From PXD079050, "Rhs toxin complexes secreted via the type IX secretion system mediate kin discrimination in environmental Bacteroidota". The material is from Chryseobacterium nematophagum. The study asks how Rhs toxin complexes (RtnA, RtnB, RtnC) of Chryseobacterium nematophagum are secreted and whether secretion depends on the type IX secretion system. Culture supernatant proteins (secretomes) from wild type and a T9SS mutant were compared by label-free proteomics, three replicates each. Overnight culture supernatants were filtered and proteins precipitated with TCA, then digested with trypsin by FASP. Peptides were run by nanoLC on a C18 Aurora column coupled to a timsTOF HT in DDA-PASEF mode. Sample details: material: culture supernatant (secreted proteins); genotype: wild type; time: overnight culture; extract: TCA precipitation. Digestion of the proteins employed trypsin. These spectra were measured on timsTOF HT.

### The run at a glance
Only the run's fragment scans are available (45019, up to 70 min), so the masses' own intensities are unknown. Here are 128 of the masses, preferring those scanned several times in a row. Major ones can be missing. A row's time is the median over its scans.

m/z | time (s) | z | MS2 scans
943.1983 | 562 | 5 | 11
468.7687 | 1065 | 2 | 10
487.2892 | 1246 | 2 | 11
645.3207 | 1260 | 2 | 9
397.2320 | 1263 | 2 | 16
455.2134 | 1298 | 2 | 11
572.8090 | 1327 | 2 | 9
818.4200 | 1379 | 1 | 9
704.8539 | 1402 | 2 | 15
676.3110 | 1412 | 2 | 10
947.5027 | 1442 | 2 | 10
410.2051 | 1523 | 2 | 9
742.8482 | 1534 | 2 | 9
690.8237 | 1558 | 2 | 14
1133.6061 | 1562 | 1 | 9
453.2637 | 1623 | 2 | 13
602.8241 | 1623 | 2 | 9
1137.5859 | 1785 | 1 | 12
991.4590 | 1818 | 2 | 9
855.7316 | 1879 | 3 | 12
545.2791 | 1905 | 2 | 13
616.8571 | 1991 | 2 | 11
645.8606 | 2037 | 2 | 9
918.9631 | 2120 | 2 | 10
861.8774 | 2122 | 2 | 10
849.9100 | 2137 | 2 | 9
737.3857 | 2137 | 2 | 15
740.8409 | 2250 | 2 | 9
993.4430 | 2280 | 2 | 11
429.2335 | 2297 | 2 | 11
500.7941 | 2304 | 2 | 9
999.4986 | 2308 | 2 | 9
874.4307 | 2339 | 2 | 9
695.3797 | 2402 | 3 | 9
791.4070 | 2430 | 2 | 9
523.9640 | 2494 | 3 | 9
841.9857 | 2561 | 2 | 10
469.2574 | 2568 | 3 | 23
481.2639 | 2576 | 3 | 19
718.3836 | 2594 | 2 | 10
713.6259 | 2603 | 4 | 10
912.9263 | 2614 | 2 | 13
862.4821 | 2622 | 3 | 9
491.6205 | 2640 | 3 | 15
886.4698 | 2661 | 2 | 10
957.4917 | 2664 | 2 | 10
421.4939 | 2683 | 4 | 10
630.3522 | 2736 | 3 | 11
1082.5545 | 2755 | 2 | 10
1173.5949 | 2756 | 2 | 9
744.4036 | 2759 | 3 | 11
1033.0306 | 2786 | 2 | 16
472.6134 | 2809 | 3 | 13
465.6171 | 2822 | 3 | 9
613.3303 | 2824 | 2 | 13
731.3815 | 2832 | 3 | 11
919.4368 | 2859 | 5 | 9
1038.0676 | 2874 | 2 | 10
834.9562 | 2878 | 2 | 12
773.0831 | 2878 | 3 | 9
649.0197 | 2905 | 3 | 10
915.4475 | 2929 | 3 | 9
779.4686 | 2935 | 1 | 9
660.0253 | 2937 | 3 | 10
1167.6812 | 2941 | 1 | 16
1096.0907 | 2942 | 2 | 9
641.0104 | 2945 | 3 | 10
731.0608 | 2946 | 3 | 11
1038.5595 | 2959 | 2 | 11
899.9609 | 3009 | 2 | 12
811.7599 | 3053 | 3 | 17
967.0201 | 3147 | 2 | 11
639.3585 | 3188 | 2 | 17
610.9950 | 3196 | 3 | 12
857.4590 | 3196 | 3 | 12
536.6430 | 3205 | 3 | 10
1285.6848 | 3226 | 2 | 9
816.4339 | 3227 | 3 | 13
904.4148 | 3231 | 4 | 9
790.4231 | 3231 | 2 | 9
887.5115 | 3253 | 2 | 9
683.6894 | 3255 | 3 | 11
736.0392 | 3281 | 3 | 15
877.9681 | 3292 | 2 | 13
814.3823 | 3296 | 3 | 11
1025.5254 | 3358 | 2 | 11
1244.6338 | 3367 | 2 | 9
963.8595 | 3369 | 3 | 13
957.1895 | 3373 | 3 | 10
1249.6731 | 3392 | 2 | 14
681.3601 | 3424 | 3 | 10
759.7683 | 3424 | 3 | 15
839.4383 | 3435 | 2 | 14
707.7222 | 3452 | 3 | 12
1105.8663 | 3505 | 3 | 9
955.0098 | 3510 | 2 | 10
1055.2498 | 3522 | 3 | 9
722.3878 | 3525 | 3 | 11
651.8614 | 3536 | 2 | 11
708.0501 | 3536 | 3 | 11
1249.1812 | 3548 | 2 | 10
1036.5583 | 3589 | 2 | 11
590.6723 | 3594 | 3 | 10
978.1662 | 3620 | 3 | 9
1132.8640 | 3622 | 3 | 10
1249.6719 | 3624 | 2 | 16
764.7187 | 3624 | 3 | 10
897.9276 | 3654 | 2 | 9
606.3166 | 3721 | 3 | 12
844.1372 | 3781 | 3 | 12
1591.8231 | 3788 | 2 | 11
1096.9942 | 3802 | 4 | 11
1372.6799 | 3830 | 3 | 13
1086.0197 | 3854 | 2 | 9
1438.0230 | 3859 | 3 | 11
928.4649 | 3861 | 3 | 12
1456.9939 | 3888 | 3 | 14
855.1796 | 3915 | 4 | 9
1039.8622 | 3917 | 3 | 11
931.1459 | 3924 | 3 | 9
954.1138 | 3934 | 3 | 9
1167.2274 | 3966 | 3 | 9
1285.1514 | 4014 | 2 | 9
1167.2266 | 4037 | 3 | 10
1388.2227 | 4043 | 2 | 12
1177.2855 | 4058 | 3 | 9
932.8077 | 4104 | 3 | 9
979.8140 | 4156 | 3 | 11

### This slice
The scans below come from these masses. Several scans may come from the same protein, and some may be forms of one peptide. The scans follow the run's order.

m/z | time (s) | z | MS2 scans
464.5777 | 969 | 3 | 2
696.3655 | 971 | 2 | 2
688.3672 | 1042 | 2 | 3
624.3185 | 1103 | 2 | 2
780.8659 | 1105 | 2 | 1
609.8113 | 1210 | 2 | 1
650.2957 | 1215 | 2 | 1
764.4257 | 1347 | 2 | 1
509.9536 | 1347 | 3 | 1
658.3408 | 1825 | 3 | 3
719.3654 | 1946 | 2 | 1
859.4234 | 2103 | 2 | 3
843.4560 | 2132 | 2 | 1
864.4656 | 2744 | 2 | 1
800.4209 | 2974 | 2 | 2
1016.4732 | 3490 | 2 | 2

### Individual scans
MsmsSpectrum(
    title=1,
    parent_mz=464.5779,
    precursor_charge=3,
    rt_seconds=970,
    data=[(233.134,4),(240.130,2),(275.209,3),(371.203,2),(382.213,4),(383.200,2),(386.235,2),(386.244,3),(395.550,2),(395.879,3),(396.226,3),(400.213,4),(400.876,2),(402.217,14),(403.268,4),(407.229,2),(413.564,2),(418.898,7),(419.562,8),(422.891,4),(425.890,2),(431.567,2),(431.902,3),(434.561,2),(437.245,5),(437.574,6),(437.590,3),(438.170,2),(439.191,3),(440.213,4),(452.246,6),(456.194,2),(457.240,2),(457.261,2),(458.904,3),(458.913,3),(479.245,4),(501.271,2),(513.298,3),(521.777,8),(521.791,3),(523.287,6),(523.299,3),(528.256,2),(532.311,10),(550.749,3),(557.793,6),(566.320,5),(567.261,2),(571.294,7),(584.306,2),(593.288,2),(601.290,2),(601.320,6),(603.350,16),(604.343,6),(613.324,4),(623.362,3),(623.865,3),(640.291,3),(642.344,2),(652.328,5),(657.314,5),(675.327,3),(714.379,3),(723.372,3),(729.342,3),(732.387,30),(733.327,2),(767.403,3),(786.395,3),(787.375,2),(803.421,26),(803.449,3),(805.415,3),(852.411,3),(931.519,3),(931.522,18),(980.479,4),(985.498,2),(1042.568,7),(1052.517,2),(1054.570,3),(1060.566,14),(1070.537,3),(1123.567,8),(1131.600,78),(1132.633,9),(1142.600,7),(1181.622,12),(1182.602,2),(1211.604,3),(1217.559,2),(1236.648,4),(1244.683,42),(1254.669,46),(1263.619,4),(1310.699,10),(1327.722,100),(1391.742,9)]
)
Suggested sequence: M(ox)LAEKAEAEQKK
Certainty: near certain
Annotation:
| m/z | ion |
|---|---|
| 275.209 | y2 |
| 403.268 | y3 |
| 532.311 | y4 |
| 603.350 | y5 |
| 732.387 | y6 |
| 803.421 | y7 |
| 402.217 | y7²⁺ |
| 931.519 | y8 |
| 1060.566 | y9 |
| 1131.600 | y10 |
| 1244.683 | y11 |
| 386.244 | y3-NH3 |
| 714.379 | y6-H2O |
| 786.395 | y7-NH3 |
| 457.261 | y8-H2O²⁺ |
| 1042.568 | y9-H2O |
| 521.777 | y9-H2O²⁺ |
| 557.793 | y10-NH3²⁺ |
| 571.294 | b5-H2O |
| 550.749 | b10-NH3²⁺ |
| 1181.622 | b11-CH4SO |
| 233.134 | a2 |
| 458.904 | parent-NH3³⁺ |
| 457.240 | int. AEQK |

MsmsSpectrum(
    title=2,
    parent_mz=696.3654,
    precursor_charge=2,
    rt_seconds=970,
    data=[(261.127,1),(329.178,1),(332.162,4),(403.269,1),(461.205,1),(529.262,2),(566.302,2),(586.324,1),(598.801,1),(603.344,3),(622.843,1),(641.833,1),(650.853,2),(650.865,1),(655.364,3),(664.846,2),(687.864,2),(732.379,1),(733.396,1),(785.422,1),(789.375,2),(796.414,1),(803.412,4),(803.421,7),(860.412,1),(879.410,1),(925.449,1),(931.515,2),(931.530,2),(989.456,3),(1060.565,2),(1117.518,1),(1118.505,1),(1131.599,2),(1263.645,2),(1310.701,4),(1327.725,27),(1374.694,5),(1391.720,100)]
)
Same neutral mass as scan 1, at another charge and at about the same time. Shared peaks include scan 1's y3, y5, y6, y7, y8, y9 and y10.
Suggested sequence: M(ox)LAEKAEAEQKK
Certainty: near certain
Annotation:
| m/z | ion |
|---|---|
| 403.269 | y3 |
| 603.344 | y5 |
| 732.379 | y6 |
| 803.421 | y7 |
| 931.515 | y8 |
| 1060.565 | y9 |
| 1131.599 | y10 |
| 566.302 | y10²⁺ |
| 622.843 | y11²⁺ |
| 261.127 | b2 |
| 332.162 | b3 |
| 461.205 | b4 |
| 789.375 | b7 |
| 860.412 | b8 |
| 989.456 | b9 |
| 1117.518 | b10 |
| 586.324 | y5-NH3 |
| 785.422 | y7-H2O |
| 796.414 | b8-CH4SO |
| 1391.720 | parent |

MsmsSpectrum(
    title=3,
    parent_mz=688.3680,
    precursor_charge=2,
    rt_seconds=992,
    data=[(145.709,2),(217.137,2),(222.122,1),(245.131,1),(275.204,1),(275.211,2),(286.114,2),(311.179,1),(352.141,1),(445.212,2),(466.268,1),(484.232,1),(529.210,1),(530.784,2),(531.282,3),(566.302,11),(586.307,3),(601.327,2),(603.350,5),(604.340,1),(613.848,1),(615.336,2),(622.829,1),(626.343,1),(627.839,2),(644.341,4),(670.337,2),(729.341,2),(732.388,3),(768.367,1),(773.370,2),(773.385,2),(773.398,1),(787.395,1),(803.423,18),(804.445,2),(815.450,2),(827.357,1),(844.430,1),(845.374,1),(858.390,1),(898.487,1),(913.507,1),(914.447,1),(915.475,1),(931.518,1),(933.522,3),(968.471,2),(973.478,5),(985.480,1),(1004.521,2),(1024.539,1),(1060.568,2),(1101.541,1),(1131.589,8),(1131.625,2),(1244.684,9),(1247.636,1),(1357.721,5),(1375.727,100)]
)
Compared with scan 1, this peptide measures about 15.99 Da lighter. The peaks in common include that scan's y2, y5, y6, y7, y8, y9, y10 and y11.
Suggested sequence: MLAEKAEAEQKK
Certainty: near certain
Annotation:
| m/z | ion |
|---|---|
| 275.211 | y2 |
| 603.350 | y5 |
| 732.388 | y6 |
| 803.423 | y7 |
| 931.518 | y8 |
| 466.268 | y8²⁺ |
| 1060.568 | y9 |
| 530.784 | y9²⁺ |
| 1131.589 | y10 |
| 566.302 | y10²⁺ |
| 1244.684 | y11 |
| 245.131 | b2 |
| 445.212 | b4 |
| 644.341 | b6 |
| 773.385 | b7 |
| 844.430 | b8 |
| 973.478 | b9 |
| 1101.541 | b10 |
| 913.507 | y8-H2O |
| 613.848 | y11-H2O²⁺ |
| 626.343 | b6-H2O |
| 217.137 | a2 |
| 1375.727 | parent |

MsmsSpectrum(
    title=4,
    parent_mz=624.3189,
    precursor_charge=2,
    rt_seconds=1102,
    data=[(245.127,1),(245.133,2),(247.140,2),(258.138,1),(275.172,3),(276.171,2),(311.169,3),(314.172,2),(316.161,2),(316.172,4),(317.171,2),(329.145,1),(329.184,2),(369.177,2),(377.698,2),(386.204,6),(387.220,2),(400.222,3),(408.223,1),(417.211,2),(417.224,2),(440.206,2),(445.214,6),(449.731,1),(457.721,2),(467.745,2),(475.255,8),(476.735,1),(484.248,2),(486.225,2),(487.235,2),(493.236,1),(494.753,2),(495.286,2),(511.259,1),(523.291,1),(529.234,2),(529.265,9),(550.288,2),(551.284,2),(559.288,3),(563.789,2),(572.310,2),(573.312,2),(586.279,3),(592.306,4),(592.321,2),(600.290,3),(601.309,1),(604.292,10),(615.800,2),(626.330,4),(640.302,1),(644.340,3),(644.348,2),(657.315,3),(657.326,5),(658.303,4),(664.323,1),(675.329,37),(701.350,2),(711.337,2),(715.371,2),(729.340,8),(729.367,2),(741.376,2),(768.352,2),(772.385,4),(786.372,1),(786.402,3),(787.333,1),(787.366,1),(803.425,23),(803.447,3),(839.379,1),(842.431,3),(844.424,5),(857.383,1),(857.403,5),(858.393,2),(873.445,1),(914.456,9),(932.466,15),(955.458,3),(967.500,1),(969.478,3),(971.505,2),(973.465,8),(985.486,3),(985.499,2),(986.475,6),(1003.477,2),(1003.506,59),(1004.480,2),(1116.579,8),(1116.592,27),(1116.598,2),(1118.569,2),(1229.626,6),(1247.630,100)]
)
Compared with scan 3, the neutral mass is about 128.10 Da lighter. Recurring here: that scan's b2, b4, b6, b8 and b9. Shifted by that mass: that scan's y5 to 475.255 (y4 here), y6 to 604.292 (y5 here), y7 to 675.329 (y6 here), y8 to 803.425 (y7 here), y9 to 932.466 (y8 here).
Suggested sequence: MLAEKAEAEQK
Certainty: near certain
Annotation:
| m/z | ion |
|---|---|
| 275.172 | y2 |
| 475.255 | y4 |
| 604.292 | y5 |
| 675.329 | y6 |
| 803.425 | y7 |
| 932.466 | y8 |
| 1003.506 | y9 |
| 1116.592 | y10 |
| 245.133 | b2 |
| 316.172 | b3 |
| 445.214 | b4 |
| 573.312 | b5 |
| 644.340 | b6 |
| 844.424 | b8 |
| 973.465 | b9 |
| 487.235 | b9²⁺ |
| 386.204 | y3-H2O |
| 586.279 | y5-H2O |
| 657.315 | y6-H2O |
| 658.303 | y6-NH3 |
| 786.402 | y7-NH3 |
| 914.456 | y8-H2O |
| 985.499 | y9-H2O |
| 986.475 | y9-NH3 |
| 550.288 | y10-NH3²⁺ |
| 626.330 | b6-H2O |
| 955.458 | b9-H2O |
| 615.800 | parent-NH3²⁺ |
| 1247.630 | parent |
| 311.169 | int. AEK-H2O |
| 314.172 | int. LAE |
| 329.145 | int. AEQ |
| 329.184 | int. AEK |
| 400.222 | int. AEKA |

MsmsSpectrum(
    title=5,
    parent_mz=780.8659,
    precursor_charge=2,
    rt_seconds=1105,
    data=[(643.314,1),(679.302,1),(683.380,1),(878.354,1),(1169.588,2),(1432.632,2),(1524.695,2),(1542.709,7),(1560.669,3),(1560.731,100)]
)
Suggested sequence: FEDEKNDLQHTGK
Certainty: very likely
Annotation:
| m/z | ion |
|---|---|
| 683.380 | y6 |
| 1169.588 | y10 |
| 878.354 | b7 |
| 679.302 | b11²⁺ |
| 1560.731 | parent |

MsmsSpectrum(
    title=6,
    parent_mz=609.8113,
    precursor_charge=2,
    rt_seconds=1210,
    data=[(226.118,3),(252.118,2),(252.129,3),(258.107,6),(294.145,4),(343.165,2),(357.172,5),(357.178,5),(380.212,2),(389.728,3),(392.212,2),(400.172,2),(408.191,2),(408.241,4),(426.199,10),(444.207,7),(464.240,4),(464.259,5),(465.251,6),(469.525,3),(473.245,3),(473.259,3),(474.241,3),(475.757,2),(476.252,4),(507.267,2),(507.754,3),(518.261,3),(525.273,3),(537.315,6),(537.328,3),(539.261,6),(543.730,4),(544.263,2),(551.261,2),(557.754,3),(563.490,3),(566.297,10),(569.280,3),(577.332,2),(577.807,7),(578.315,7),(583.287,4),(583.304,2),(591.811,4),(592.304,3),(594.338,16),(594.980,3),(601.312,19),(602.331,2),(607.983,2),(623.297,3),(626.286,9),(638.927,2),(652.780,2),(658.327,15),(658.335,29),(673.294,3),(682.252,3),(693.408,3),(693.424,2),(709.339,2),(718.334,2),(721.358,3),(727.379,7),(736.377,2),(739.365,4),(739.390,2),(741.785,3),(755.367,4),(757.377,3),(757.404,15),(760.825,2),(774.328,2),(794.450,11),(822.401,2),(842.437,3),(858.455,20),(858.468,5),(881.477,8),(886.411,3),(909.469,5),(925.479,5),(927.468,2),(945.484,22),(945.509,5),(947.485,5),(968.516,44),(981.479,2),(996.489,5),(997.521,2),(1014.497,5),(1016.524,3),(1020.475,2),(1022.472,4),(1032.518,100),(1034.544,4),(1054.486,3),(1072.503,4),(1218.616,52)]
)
Suggested sequence: SVSSTVGHGLM(ox)K
Certainty: near certain
Annotation:
| m/z | ion |
|---|---|
| 294.145 | y2 |
| 464.259 | y4 |
| 601.312 | y5 |
| 658.335 | y6 |
| 757.404 | y7 |
| 858.455 | y8 |
| 945.484 | y9 |
| 473.245 | y9²⁺ |
| 1032.518 | y10 |
| 566.297 | y11²⁺ |
| 755.367 | b8 |
| 925.479 | b10 |
| 1072.503 | b11 |
| 537.315 | y5-CH4SO |
| 594.338 | y6-CH4SO |
| 693.408 | y7-CH4SO |
| 794.450 | y8-CH4SO |
| 927.468 | y9-H2O |
| 464.240 | y9-H2O²⁺ |
| 968.516 | y10-CH4SO |
| 1014.497 | y10-H2O |
| 507.754 | y10-H2O²⁺ |
| 343.165 | b4-H2O |
| 444.207 | b5-H2O |
| 1054.486 | b11-H2O |
| 727.379 | a8 |
| 1218.616 | parent |

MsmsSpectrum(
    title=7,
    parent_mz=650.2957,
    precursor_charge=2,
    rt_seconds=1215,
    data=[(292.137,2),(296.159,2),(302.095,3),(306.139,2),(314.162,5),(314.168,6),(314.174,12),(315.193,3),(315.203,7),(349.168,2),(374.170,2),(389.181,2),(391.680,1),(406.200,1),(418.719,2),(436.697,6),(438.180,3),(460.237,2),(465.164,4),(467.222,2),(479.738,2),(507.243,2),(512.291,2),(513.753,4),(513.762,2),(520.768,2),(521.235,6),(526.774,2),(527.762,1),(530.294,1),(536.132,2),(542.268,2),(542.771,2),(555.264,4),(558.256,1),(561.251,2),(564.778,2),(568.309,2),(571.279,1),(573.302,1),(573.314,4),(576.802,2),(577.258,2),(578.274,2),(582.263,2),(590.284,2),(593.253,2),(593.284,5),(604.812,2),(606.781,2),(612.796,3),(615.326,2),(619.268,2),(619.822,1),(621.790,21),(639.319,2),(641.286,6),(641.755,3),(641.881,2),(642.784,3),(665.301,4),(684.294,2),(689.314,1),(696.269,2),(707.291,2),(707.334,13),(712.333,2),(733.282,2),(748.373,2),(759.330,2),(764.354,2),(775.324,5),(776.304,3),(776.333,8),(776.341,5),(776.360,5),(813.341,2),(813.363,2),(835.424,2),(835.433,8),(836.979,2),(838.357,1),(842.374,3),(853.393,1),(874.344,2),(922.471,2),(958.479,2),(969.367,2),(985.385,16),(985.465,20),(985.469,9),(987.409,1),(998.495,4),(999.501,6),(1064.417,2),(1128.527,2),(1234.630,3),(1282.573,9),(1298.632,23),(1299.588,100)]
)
Suggested sequence: GDEYKNYDPAK
Certainty: near certain
Annotation:
| m/z | ion |
|---|---|
| 315.203 | y3 |
| 593.284 | y5 |
| 707.334 | y6 |
| 835.433 | y7 |
| 998.495 | y8 |
| 621.790 | y10²⁺ |
| 302.095 | b3 |
| 465.164 | b4 |
| 593.253 | b5 |
| 707.291 | b6 |
| 985.385 | b8 |
| 689.314 | y6-H2O |
| 555.264 | y9-H2O²⁺ |
| 1064.417 | b9-H2O |
| 641.286 | parent-H2O²⁺ |
| 1299.588 | parent |
| 521.235 | int. KNYD |

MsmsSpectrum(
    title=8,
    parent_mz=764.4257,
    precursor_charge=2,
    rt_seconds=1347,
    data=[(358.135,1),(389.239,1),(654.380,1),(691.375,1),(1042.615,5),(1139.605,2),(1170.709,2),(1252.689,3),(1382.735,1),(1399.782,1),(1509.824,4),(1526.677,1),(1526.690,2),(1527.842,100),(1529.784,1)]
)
Suggested sequence: GANDKPKTDIVLEK
Certainty: very likely
Annotation:
| m/z | ion |
|---|---|
| 389.239 | y3 |
| 1042.615 | y9 |
| 1170.709 | y10 |
| 1399.782 | y12 |
| 358.135 | b4 |
| 1139.605 | b11 |
| 1252.689 | b12 |
| 691.375 | b13²⁺ |
| 1527.842 | parent |

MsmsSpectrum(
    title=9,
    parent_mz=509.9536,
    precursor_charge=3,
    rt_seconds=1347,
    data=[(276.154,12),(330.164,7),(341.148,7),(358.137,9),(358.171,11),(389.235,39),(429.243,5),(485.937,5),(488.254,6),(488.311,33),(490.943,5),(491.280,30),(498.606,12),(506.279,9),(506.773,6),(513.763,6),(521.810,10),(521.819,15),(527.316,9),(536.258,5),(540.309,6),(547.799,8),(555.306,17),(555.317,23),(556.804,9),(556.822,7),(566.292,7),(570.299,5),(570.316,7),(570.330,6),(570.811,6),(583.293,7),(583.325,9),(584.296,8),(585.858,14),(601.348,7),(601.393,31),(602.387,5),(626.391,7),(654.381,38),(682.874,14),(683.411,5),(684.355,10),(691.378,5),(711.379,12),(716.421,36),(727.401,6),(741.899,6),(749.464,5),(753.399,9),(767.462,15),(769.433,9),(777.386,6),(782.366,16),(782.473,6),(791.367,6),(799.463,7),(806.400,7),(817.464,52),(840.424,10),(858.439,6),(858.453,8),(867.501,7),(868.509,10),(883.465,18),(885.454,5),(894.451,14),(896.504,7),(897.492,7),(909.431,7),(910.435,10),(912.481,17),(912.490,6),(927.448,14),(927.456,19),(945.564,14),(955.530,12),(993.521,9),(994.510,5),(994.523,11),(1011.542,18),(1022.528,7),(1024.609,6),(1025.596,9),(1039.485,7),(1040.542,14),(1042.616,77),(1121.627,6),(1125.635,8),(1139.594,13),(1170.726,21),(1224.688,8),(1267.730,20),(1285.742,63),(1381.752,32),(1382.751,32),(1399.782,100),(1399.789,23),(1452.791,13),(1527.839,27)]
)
Same neutral mass as scan 8, at another charge and at about the same time. Recurring here: that scan's b4, b11, b13²⁺, y3, y9, y10 and y12.
Suggested sequence: GANDKPKTDIVLEK
Certainty: near certain
Annotation:
| m/z | ion |
|---|---|
| 276.154 | y2 |
| 389.235 | y3 |
| 488.311 | y4 |
| 601.393 | y5 |
| 716.421 | y6 |
| 817.464 | y7 |
| 945.564 | y8 |
| 1042.616 | y9 |
| 521.810 | y9²⁺ |
| 1170.726 | y10 |
| 585.858 | y10²⁺ |
| 1285.742 | y11 |
| 1399.782 | y12 |
| 490.943 | y13³⁺ |
| 358.137 | b4 |
| 583.293 | b6 |
| 711.379 | b7 |
| 927.456 | b9 |
| 1040.542 | b10 |
| 1139.594 | b11 |
| 570.299 | b11²⁺ |
| 1381.752 | b13 |
| 691.378 | b13²⁺ |
| 799.463 | y7-H2O |
| 1024.609 | y9-H2O |
| 1025.596 | y9-NH3 |
| 1267.730 | y11-H2O |
| 1382.751 | y12-NH3 |
| 1452.791 | y13-H2O |
| 727.401 | y13-NH3²⁺ |
| 909.431 | b9-H2O |
| 910.435 | b9-NH3 |
| 1022.528 | b10-H2O |
| 1527.839 | parent |
| 358.171 | int. NDK |
| 555.317 | int. PKTDI |
| 654.381 | int. PKTDIV |

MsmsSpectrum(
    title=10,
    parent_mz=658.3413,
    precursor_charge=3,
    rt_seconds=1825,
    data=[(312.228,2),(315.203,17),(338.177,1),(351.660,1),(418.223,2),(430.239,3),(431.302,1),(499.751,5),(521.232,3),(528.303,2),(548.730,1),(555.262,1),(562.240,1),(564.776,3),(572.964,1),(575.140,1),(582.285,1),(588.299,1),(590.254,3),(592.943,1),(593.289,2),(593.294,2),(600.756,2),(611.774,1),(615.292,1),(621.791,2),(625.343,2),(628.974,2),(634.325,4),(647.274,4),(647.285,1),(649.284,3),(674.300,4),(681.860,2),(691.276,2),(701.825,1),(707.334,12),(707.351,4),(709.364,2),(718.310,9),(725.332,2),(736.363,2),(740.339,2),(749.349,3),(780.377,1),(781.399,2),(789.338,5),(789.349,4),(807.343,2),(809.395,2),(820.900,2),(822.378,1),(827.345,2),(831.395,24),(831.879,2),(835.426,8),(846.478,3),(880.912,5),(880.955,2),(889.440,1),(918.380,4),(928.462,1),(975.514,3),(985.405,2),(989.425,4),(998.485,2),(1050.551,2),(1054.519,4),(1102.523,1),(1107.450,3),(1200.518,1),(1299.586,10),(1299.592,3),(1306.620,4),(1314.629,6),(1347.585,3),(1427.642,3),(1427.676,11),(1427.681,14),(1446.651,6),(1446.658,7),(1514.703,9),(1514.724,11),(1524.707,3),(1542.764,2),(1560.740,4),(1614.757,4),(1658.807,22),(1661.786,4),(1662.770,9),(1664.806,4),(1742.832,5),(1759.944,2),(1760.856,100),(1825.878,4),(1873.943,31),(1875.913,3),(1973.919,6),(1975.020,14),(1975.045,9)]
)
Compared with scan 7, the neutral mass is about 673.43 Da heavier. Shared peaks include scan 7's y3, y5, y6, y7, y8 and y10²⁺. Shifted by that mass: scan 7's b3 to 975.514 (b9 here), b8 to 1658.807 (b14 here).
Suggested sequence: VIVFSKGDEYKNYDPAK
Certainty: near certain
Annotation:
| m/z | ion |
|---|---|
| 315.203 | y3 |
| 593.294 | y5 |
| 707.334 | y6 |
| 835.426 | y7 |
| 418.223 | y7²⁺ |
| 998.485 | y8 |
| 499.751 | y8²⁺ |
| 621.791 | y10²⁺ |
| 1299.586 | y11 |
| 1427.681 | y12 |
| 1514.703 | y13 |
| 1661.786 | y14 |
| 831.395 | y14²⁺ |
| 1760.856 | y15 |
| 880.912 | y15²⁺ |
| 1873.943 | y16 |
| 312.228 | b3 |
| 846.478 | b8 |
| 975.514 | b9 |
| 1658.807 | b14 |
| 555.262 | y9-H2O²⁺ |
| 749.349 | y13-NH3²⁺ |
| 822.378 | y14-H2O²⁺ |
| 1742.832 | y15-H2O |
| 928.462 | y16-H2O²⁺ |
| 681.860 | b12-H2O²⁺ |
| 820.900 | b14-H2O²⁺ |
| 521.232 | int. KNYD |

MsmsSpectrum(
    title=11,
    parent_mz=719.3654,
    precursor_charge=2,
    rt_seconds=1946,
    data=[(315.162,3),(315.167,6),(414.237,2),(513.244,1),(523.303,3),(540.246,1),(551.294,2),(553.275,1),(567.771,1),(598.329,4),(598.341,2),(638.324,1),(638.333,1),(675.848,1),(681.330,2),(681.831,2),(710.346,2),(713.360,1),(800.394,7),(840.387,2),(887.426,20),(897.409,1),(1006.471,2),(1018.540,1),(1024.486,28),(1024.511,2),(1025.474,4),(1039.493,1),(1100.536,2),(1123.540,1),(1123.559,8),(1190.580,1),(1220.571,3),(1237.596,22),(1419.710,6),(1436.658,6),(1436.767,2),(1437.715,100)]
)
Suggested sequence: SINVHSSDIFYR
Certainty: near certain
Annotation:
| m/z | ion |
|---|---|
| 598.329 | y4 |
| 713.360 | y5 |
| 800.394 | y6 |
| 887.426 | y7 |
| 1024.486 | y8 |
| 1123.559 | y9 |
| 1237.596 | y10 |
| 675.848 | y11²⁺ |
| 315.167 | b3 |
| 414.237 | b4 |
| 551.294 | b5 |
| 638.324 | b6 |
| 840.387 | b8 |
| 1100.536 | b10 |
| 1006.471 | y8-H2O |
| 553.275 | y9-H2O²⁺ |
| 1220.571 | y10-NH3 |
| 710.346 | parent-H2O²⁺ |
| 1437.715 | parent |

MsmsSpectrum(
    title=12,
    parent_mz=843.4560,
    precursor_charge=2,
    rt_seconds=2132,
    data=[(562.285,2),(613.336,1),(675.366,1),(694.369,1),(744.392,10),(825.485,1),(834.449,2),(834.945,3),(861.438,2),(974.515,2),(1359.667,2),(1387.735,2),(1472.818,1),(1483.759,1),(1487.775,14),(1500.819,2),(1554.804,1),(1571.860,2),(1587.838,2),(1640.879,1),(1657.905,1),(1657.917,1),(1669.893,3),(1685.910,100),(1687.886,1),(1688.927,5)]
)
Suggested sequence: VVKGNDVIDAIANTEK
Certainty: very likely
Annotation:
| m/z | ion |
|---|---|
| 562.285 | y5 |
| 675.366 | y6 |
| 861.438 | y8 |
| 974.515 | y9 |
| 1359.667 | y13 |
| 1487.775 | y14 |
| 744.392 | y14²⁺ |
| 613.336 | b6 |
| 825.485 | b8 |
| 834.449 | parent-H2O²⁺ |
| 834.945 | parent-NH3²⁺ |
| 1685.910 | parent |

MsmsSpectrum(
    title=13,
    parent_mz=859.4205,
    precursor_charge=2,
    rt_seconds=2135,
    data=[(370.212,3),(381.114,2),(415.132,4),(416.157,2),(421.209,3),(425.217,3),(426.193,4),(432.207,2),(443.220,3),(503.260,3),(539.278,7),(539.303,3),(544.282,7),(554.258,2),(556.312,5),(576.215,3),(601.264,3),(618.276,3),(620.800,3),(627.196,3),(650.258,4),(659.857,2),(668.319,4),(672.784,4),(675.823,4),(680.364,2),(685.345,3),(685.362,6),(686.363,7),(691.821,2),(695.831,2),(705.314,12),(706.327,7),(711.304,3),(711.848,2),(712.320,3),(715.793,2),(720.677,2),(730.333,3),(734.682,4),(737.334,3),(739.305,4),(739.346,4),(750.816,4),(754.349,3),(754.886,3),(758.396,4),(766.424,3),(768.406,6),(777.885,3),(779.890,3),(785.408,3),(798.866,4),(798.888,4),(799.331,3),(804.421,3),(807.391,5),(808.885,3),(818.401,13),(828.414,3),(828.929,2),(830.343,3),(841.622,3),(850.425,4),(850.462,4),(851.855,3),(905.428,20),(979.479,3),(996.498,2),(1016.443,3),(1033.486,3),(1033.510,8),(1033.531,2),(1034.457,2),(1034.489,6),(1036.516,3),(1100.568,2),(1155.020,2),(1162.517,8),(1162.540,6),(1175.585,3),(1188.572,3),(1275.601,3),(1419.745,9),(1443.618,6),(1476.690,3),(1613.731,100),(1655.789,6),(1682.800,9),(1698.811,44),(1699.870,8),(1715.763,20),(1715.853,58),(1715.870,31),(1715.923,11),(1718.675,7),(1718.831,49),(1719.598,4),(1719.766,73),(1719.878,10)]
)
Suggested sequence: no reliable match

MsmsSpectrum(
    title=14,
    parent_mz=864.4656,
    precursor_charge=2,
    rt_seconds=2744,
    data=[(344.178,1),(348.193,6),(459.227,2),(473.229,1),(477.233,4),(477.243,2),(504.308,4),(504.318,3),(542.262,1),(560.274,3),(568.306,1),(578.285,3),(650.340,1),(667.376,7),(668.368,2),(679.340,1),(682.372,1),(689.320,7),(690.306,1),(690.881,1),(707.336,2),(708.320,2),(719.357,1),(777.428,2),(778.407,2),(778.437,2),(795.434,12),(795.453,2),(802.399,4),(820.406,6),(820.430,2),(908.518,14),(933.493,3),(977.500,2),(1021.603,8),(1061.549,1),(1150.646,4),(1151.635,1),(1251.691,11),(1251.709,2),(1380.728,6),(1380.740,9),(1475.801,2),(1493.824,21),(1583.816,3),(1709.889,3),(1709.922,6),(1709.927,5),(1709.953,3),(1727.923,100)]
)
Suggested sequence: SFIETELLQYTQKK
Certainty: near certain
Annotation:
| m/z | ion |
|---|---|
| 504.318 | y4 |
| 667.376 | y5 |
| 795.434 | y6 |
| 908.518 | y7 |
| 1021.603 | y8 |
| 1150.646 | y9 |
| 1251.691 | y10 |
| 1380.740 | y11 |
| 690.881 | y11²⁺ |
| 1493.824 | y12 |
| 348.193 | b3 |
| 477.233 | b4 |
| 578.285 | b5 |
| 707.336 | b6 |
| 820.406 | b7 |
| 933.493 | b8 |
| 1061.549 | b9 |
| 650.340 | y5-NH3 |
| 777.428 | y6-H2O |
| 778.407 | y6-NH3 |
| 1475.801 | y12-H2O |
| 459.227 | b4-H2O |
| 560.274 | b5-H2O |
| 689.320 | b6-H2O |
| 802.399 | b7-H2O |
| 1727.923 | parent |

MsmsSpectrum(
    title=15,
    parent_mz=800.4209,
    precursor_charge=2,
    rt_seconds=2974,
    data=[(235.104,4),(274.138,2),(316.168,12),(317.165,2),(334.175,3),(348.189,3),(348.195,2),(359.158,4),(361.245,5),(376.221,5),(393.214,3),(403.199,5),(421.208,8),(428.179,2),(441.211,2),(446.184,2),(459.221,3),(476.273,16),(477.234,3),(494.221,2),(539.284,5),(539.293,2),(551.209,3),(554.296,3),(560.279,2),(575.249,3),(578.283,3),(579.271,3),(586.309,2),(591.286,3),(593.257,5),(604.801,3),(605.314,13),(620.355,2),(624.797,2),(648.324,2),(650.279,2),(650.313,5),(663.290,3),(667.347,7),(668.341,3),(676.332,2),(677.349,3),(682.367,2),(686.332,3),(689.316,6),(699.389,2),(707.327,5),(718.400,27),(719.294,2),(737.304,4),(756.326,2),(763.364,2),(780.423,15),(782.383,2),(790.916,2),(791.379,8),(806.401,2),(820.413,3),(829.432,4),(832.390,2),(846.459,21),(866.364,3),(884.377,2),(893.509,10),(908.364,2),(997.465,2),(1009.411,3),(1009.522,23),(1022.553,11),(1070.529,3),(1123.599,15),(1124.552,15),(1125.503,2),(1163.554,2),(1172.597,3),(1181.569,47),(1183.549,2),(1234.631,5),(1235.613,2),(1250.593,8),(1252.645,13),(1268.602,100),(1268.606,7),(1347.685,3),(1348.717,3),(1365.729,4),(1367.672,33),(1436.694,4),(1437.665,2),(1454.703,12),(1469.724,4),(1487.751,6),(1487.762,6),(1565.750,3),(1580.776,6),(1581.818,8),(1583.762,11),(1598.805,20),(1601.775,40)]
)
Against scan 14, this peptide measures about 128.09 Da lighter. Recurring here: scan 14's b3, b4, b5, b6 and b7. Moved by the same mass: that scan's y4 to 376.221 (y3 here), y5 to 539.284 (y4 here), y6 to 667.347 (y5 here), y7 to 780.423 (y6 here), y8 to 893.509 (y7 here).
Suggested sequence: SFIETELLQYTQK
Certainty: near certain
Annotation:
| m/z | ion |
|---|---|
| 376.221 | y3 |
| 539.284 | y4 |
| 667.347 | y5 |
| 780.423 | y6 |
| 893.509 | y7 |
| 1022.553 | y8 |
| 1123.599 | y9 |
| 1252.645 | y10 |
| 1365.729 | y11 |
| 235.104 | b2 |
| 348.189 | b3 |
| 477.234 | b4 |
| 578.283 | b5 |
| 707.327 | b6 |
| 820.413 | b7 |
| 650.313 | y5-NH3 |
| 1234.631 | y10-H2O |
| 1235.613 | y10-NH3 |
| 1348.717 | y11-NH3 |
| 459.221 | b4-H2O |
| 560.279 | b5-H2O |
| 689.316 | b6-H2O |
| 1436.694 | b12-NH3 |

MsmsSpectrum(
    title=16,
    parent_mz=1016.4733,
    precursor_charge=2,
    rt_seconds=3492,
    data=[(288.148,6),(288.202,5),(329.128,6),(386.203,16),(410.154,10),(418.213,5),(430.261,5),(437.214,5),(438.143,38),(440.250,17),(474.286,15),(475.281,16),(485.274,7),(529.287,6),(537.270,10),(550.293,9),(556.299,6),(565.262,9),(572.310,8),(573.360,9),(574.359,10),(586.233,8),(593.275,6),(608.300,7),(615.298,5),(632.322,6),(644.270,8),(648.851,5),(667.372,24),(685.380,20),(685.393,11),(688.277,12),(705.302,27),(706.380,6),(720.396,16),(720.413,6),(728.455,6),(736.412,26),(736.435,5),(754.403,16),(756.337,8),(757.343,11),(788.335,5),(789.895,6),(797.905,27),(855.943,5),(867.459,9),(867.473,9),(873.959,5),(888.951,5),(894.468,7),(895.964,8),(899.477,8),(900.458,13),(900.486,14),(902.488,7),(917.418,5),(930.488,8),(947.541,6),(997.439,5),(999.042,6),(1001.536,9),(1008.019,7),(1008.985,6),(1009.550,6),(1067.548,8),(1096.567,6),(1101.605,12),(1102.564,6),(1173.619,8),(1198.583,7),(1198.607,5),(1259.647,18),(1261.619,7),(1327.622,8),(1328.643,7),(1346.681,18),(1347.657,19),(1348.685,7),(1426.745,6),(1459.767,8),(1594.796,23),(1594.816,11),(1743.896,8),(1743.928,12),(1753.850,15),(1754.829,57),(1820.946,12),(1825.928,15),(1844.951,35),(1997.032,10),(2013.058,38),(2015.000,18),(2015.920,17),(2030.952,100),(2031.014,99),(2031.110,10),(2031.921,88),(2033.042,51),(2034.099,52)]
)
Suggested sequence: YNC(cam)PAVEMEAFGLFANAK
Certainty: very likely
Annotation:
| m/z | ion |
|---|---|
| 550.293 | y5 |
| 720.396 | y7 |
| 867.473 | y8 |
| 1067.548 | y10 |
| 1198.583 | y11 |
| 1327.622 | y12 |
| 1594.796 | y15 |
| 797.905 | y15²⁺ |
| 1754.829 | y16 |
| 438.143 | b3 |
| 705.302 | b6 |
| 386.203 | y4-NH3 |
| 688.277 | b6-NH3 |
| 410.154 | a3 |
| 2031.921 | parent |
Likely interfering peptide: SVTLGNLSSATTYYVWIR, 2+, precursor 1016.03. Ions: y2 288.202, b7 685.380, y5 736.412, y6 899.477, b10 930.488, y15 1743.896, y16 1844.951

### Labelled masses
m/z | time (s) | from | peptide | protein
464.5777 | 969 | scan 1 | M(ox)LAEKAEAEQKK | peptidylprolyl isomerase (A0A3M7LFE4)
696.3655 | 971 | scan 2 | M(ox)LAEKAEAEQKK | peptidylprolyl isomerase (A0A3M7LFE4)
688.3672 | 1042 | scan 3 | MLAEKAEAEQKK | peptidylprolyl isomerase (A0A3M7LFE4)
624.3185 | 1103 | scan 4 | MLAEKAEAEQK | peptidylprolyl isomerase (A0A3M7LFE4)
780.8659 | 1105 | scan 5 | FEDEKNDLQHTGK | peptidylprolyl isomerase (A0A3M7LFE4)
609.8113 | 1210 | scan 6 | SVSSTVGHGLM(ox)K | Diphosphomevalonate decarboxylase (A0A3M7TEF9)
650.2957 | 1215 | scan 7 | GDEYKNYDPAK | peptidylprolyl isomerase (A0A3M7LFE4)
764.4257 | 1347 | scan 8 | GANDKPKTDIVLEK | peptidylprolyl isomerase (A0A3M7LFE4)
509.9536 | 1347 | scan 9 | GANDKPKTDIVLEK | peptidylprolyl isomerase (A0A3M7LFE4)
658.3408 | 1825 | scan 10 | VIVFSKGDEYKNYDPAK | peptidylprolyl isomerase (A0A3M7LFE4)
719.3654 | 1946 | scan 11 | SINVHSSDIFYR | deoD
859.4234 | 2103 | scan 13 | unknown | -
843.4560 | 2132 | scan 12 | VVKGNDVIDAIANTEK | peptidylprolyl isomerase (A0A3M7LFE4)
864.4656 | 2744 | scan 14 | SFIETELLQYTQKK | Diphosphomevalonate decarboxylase (A0A3M7TEF9)
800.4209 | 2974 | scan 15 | SFIETELLQYTQK | Diphosphomevalonate decarboxylase (A0A3M7TEF9)
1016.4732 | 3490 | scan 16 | YNC(cam)PAVEMEAFGLFANAK | deoD

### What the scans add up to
- Scans 1, 2, 3, 4, 5, 7, 8, 9, 10 and 12: 7 peptides of peptidylprolyl isomerase (D1632_09790, A0A3M7LFE4). These scans cover residues 102-114, 151-197 and 212-223 of its 343 residues.
- Scans 6, 14 and 15: 3 peptides of Diphosphomevalonate decarboxylase (D1631_08115, A0A3M7TEF9). These scans cover residues 216-227 and 330-343 of its 352 residues.
- Scans 11 and 16: 2 peptides of Uridine phosphorylase (deoD, A0A3M7TEY6). These scans cover residues 150-161 and 173-190 of its 236 residues.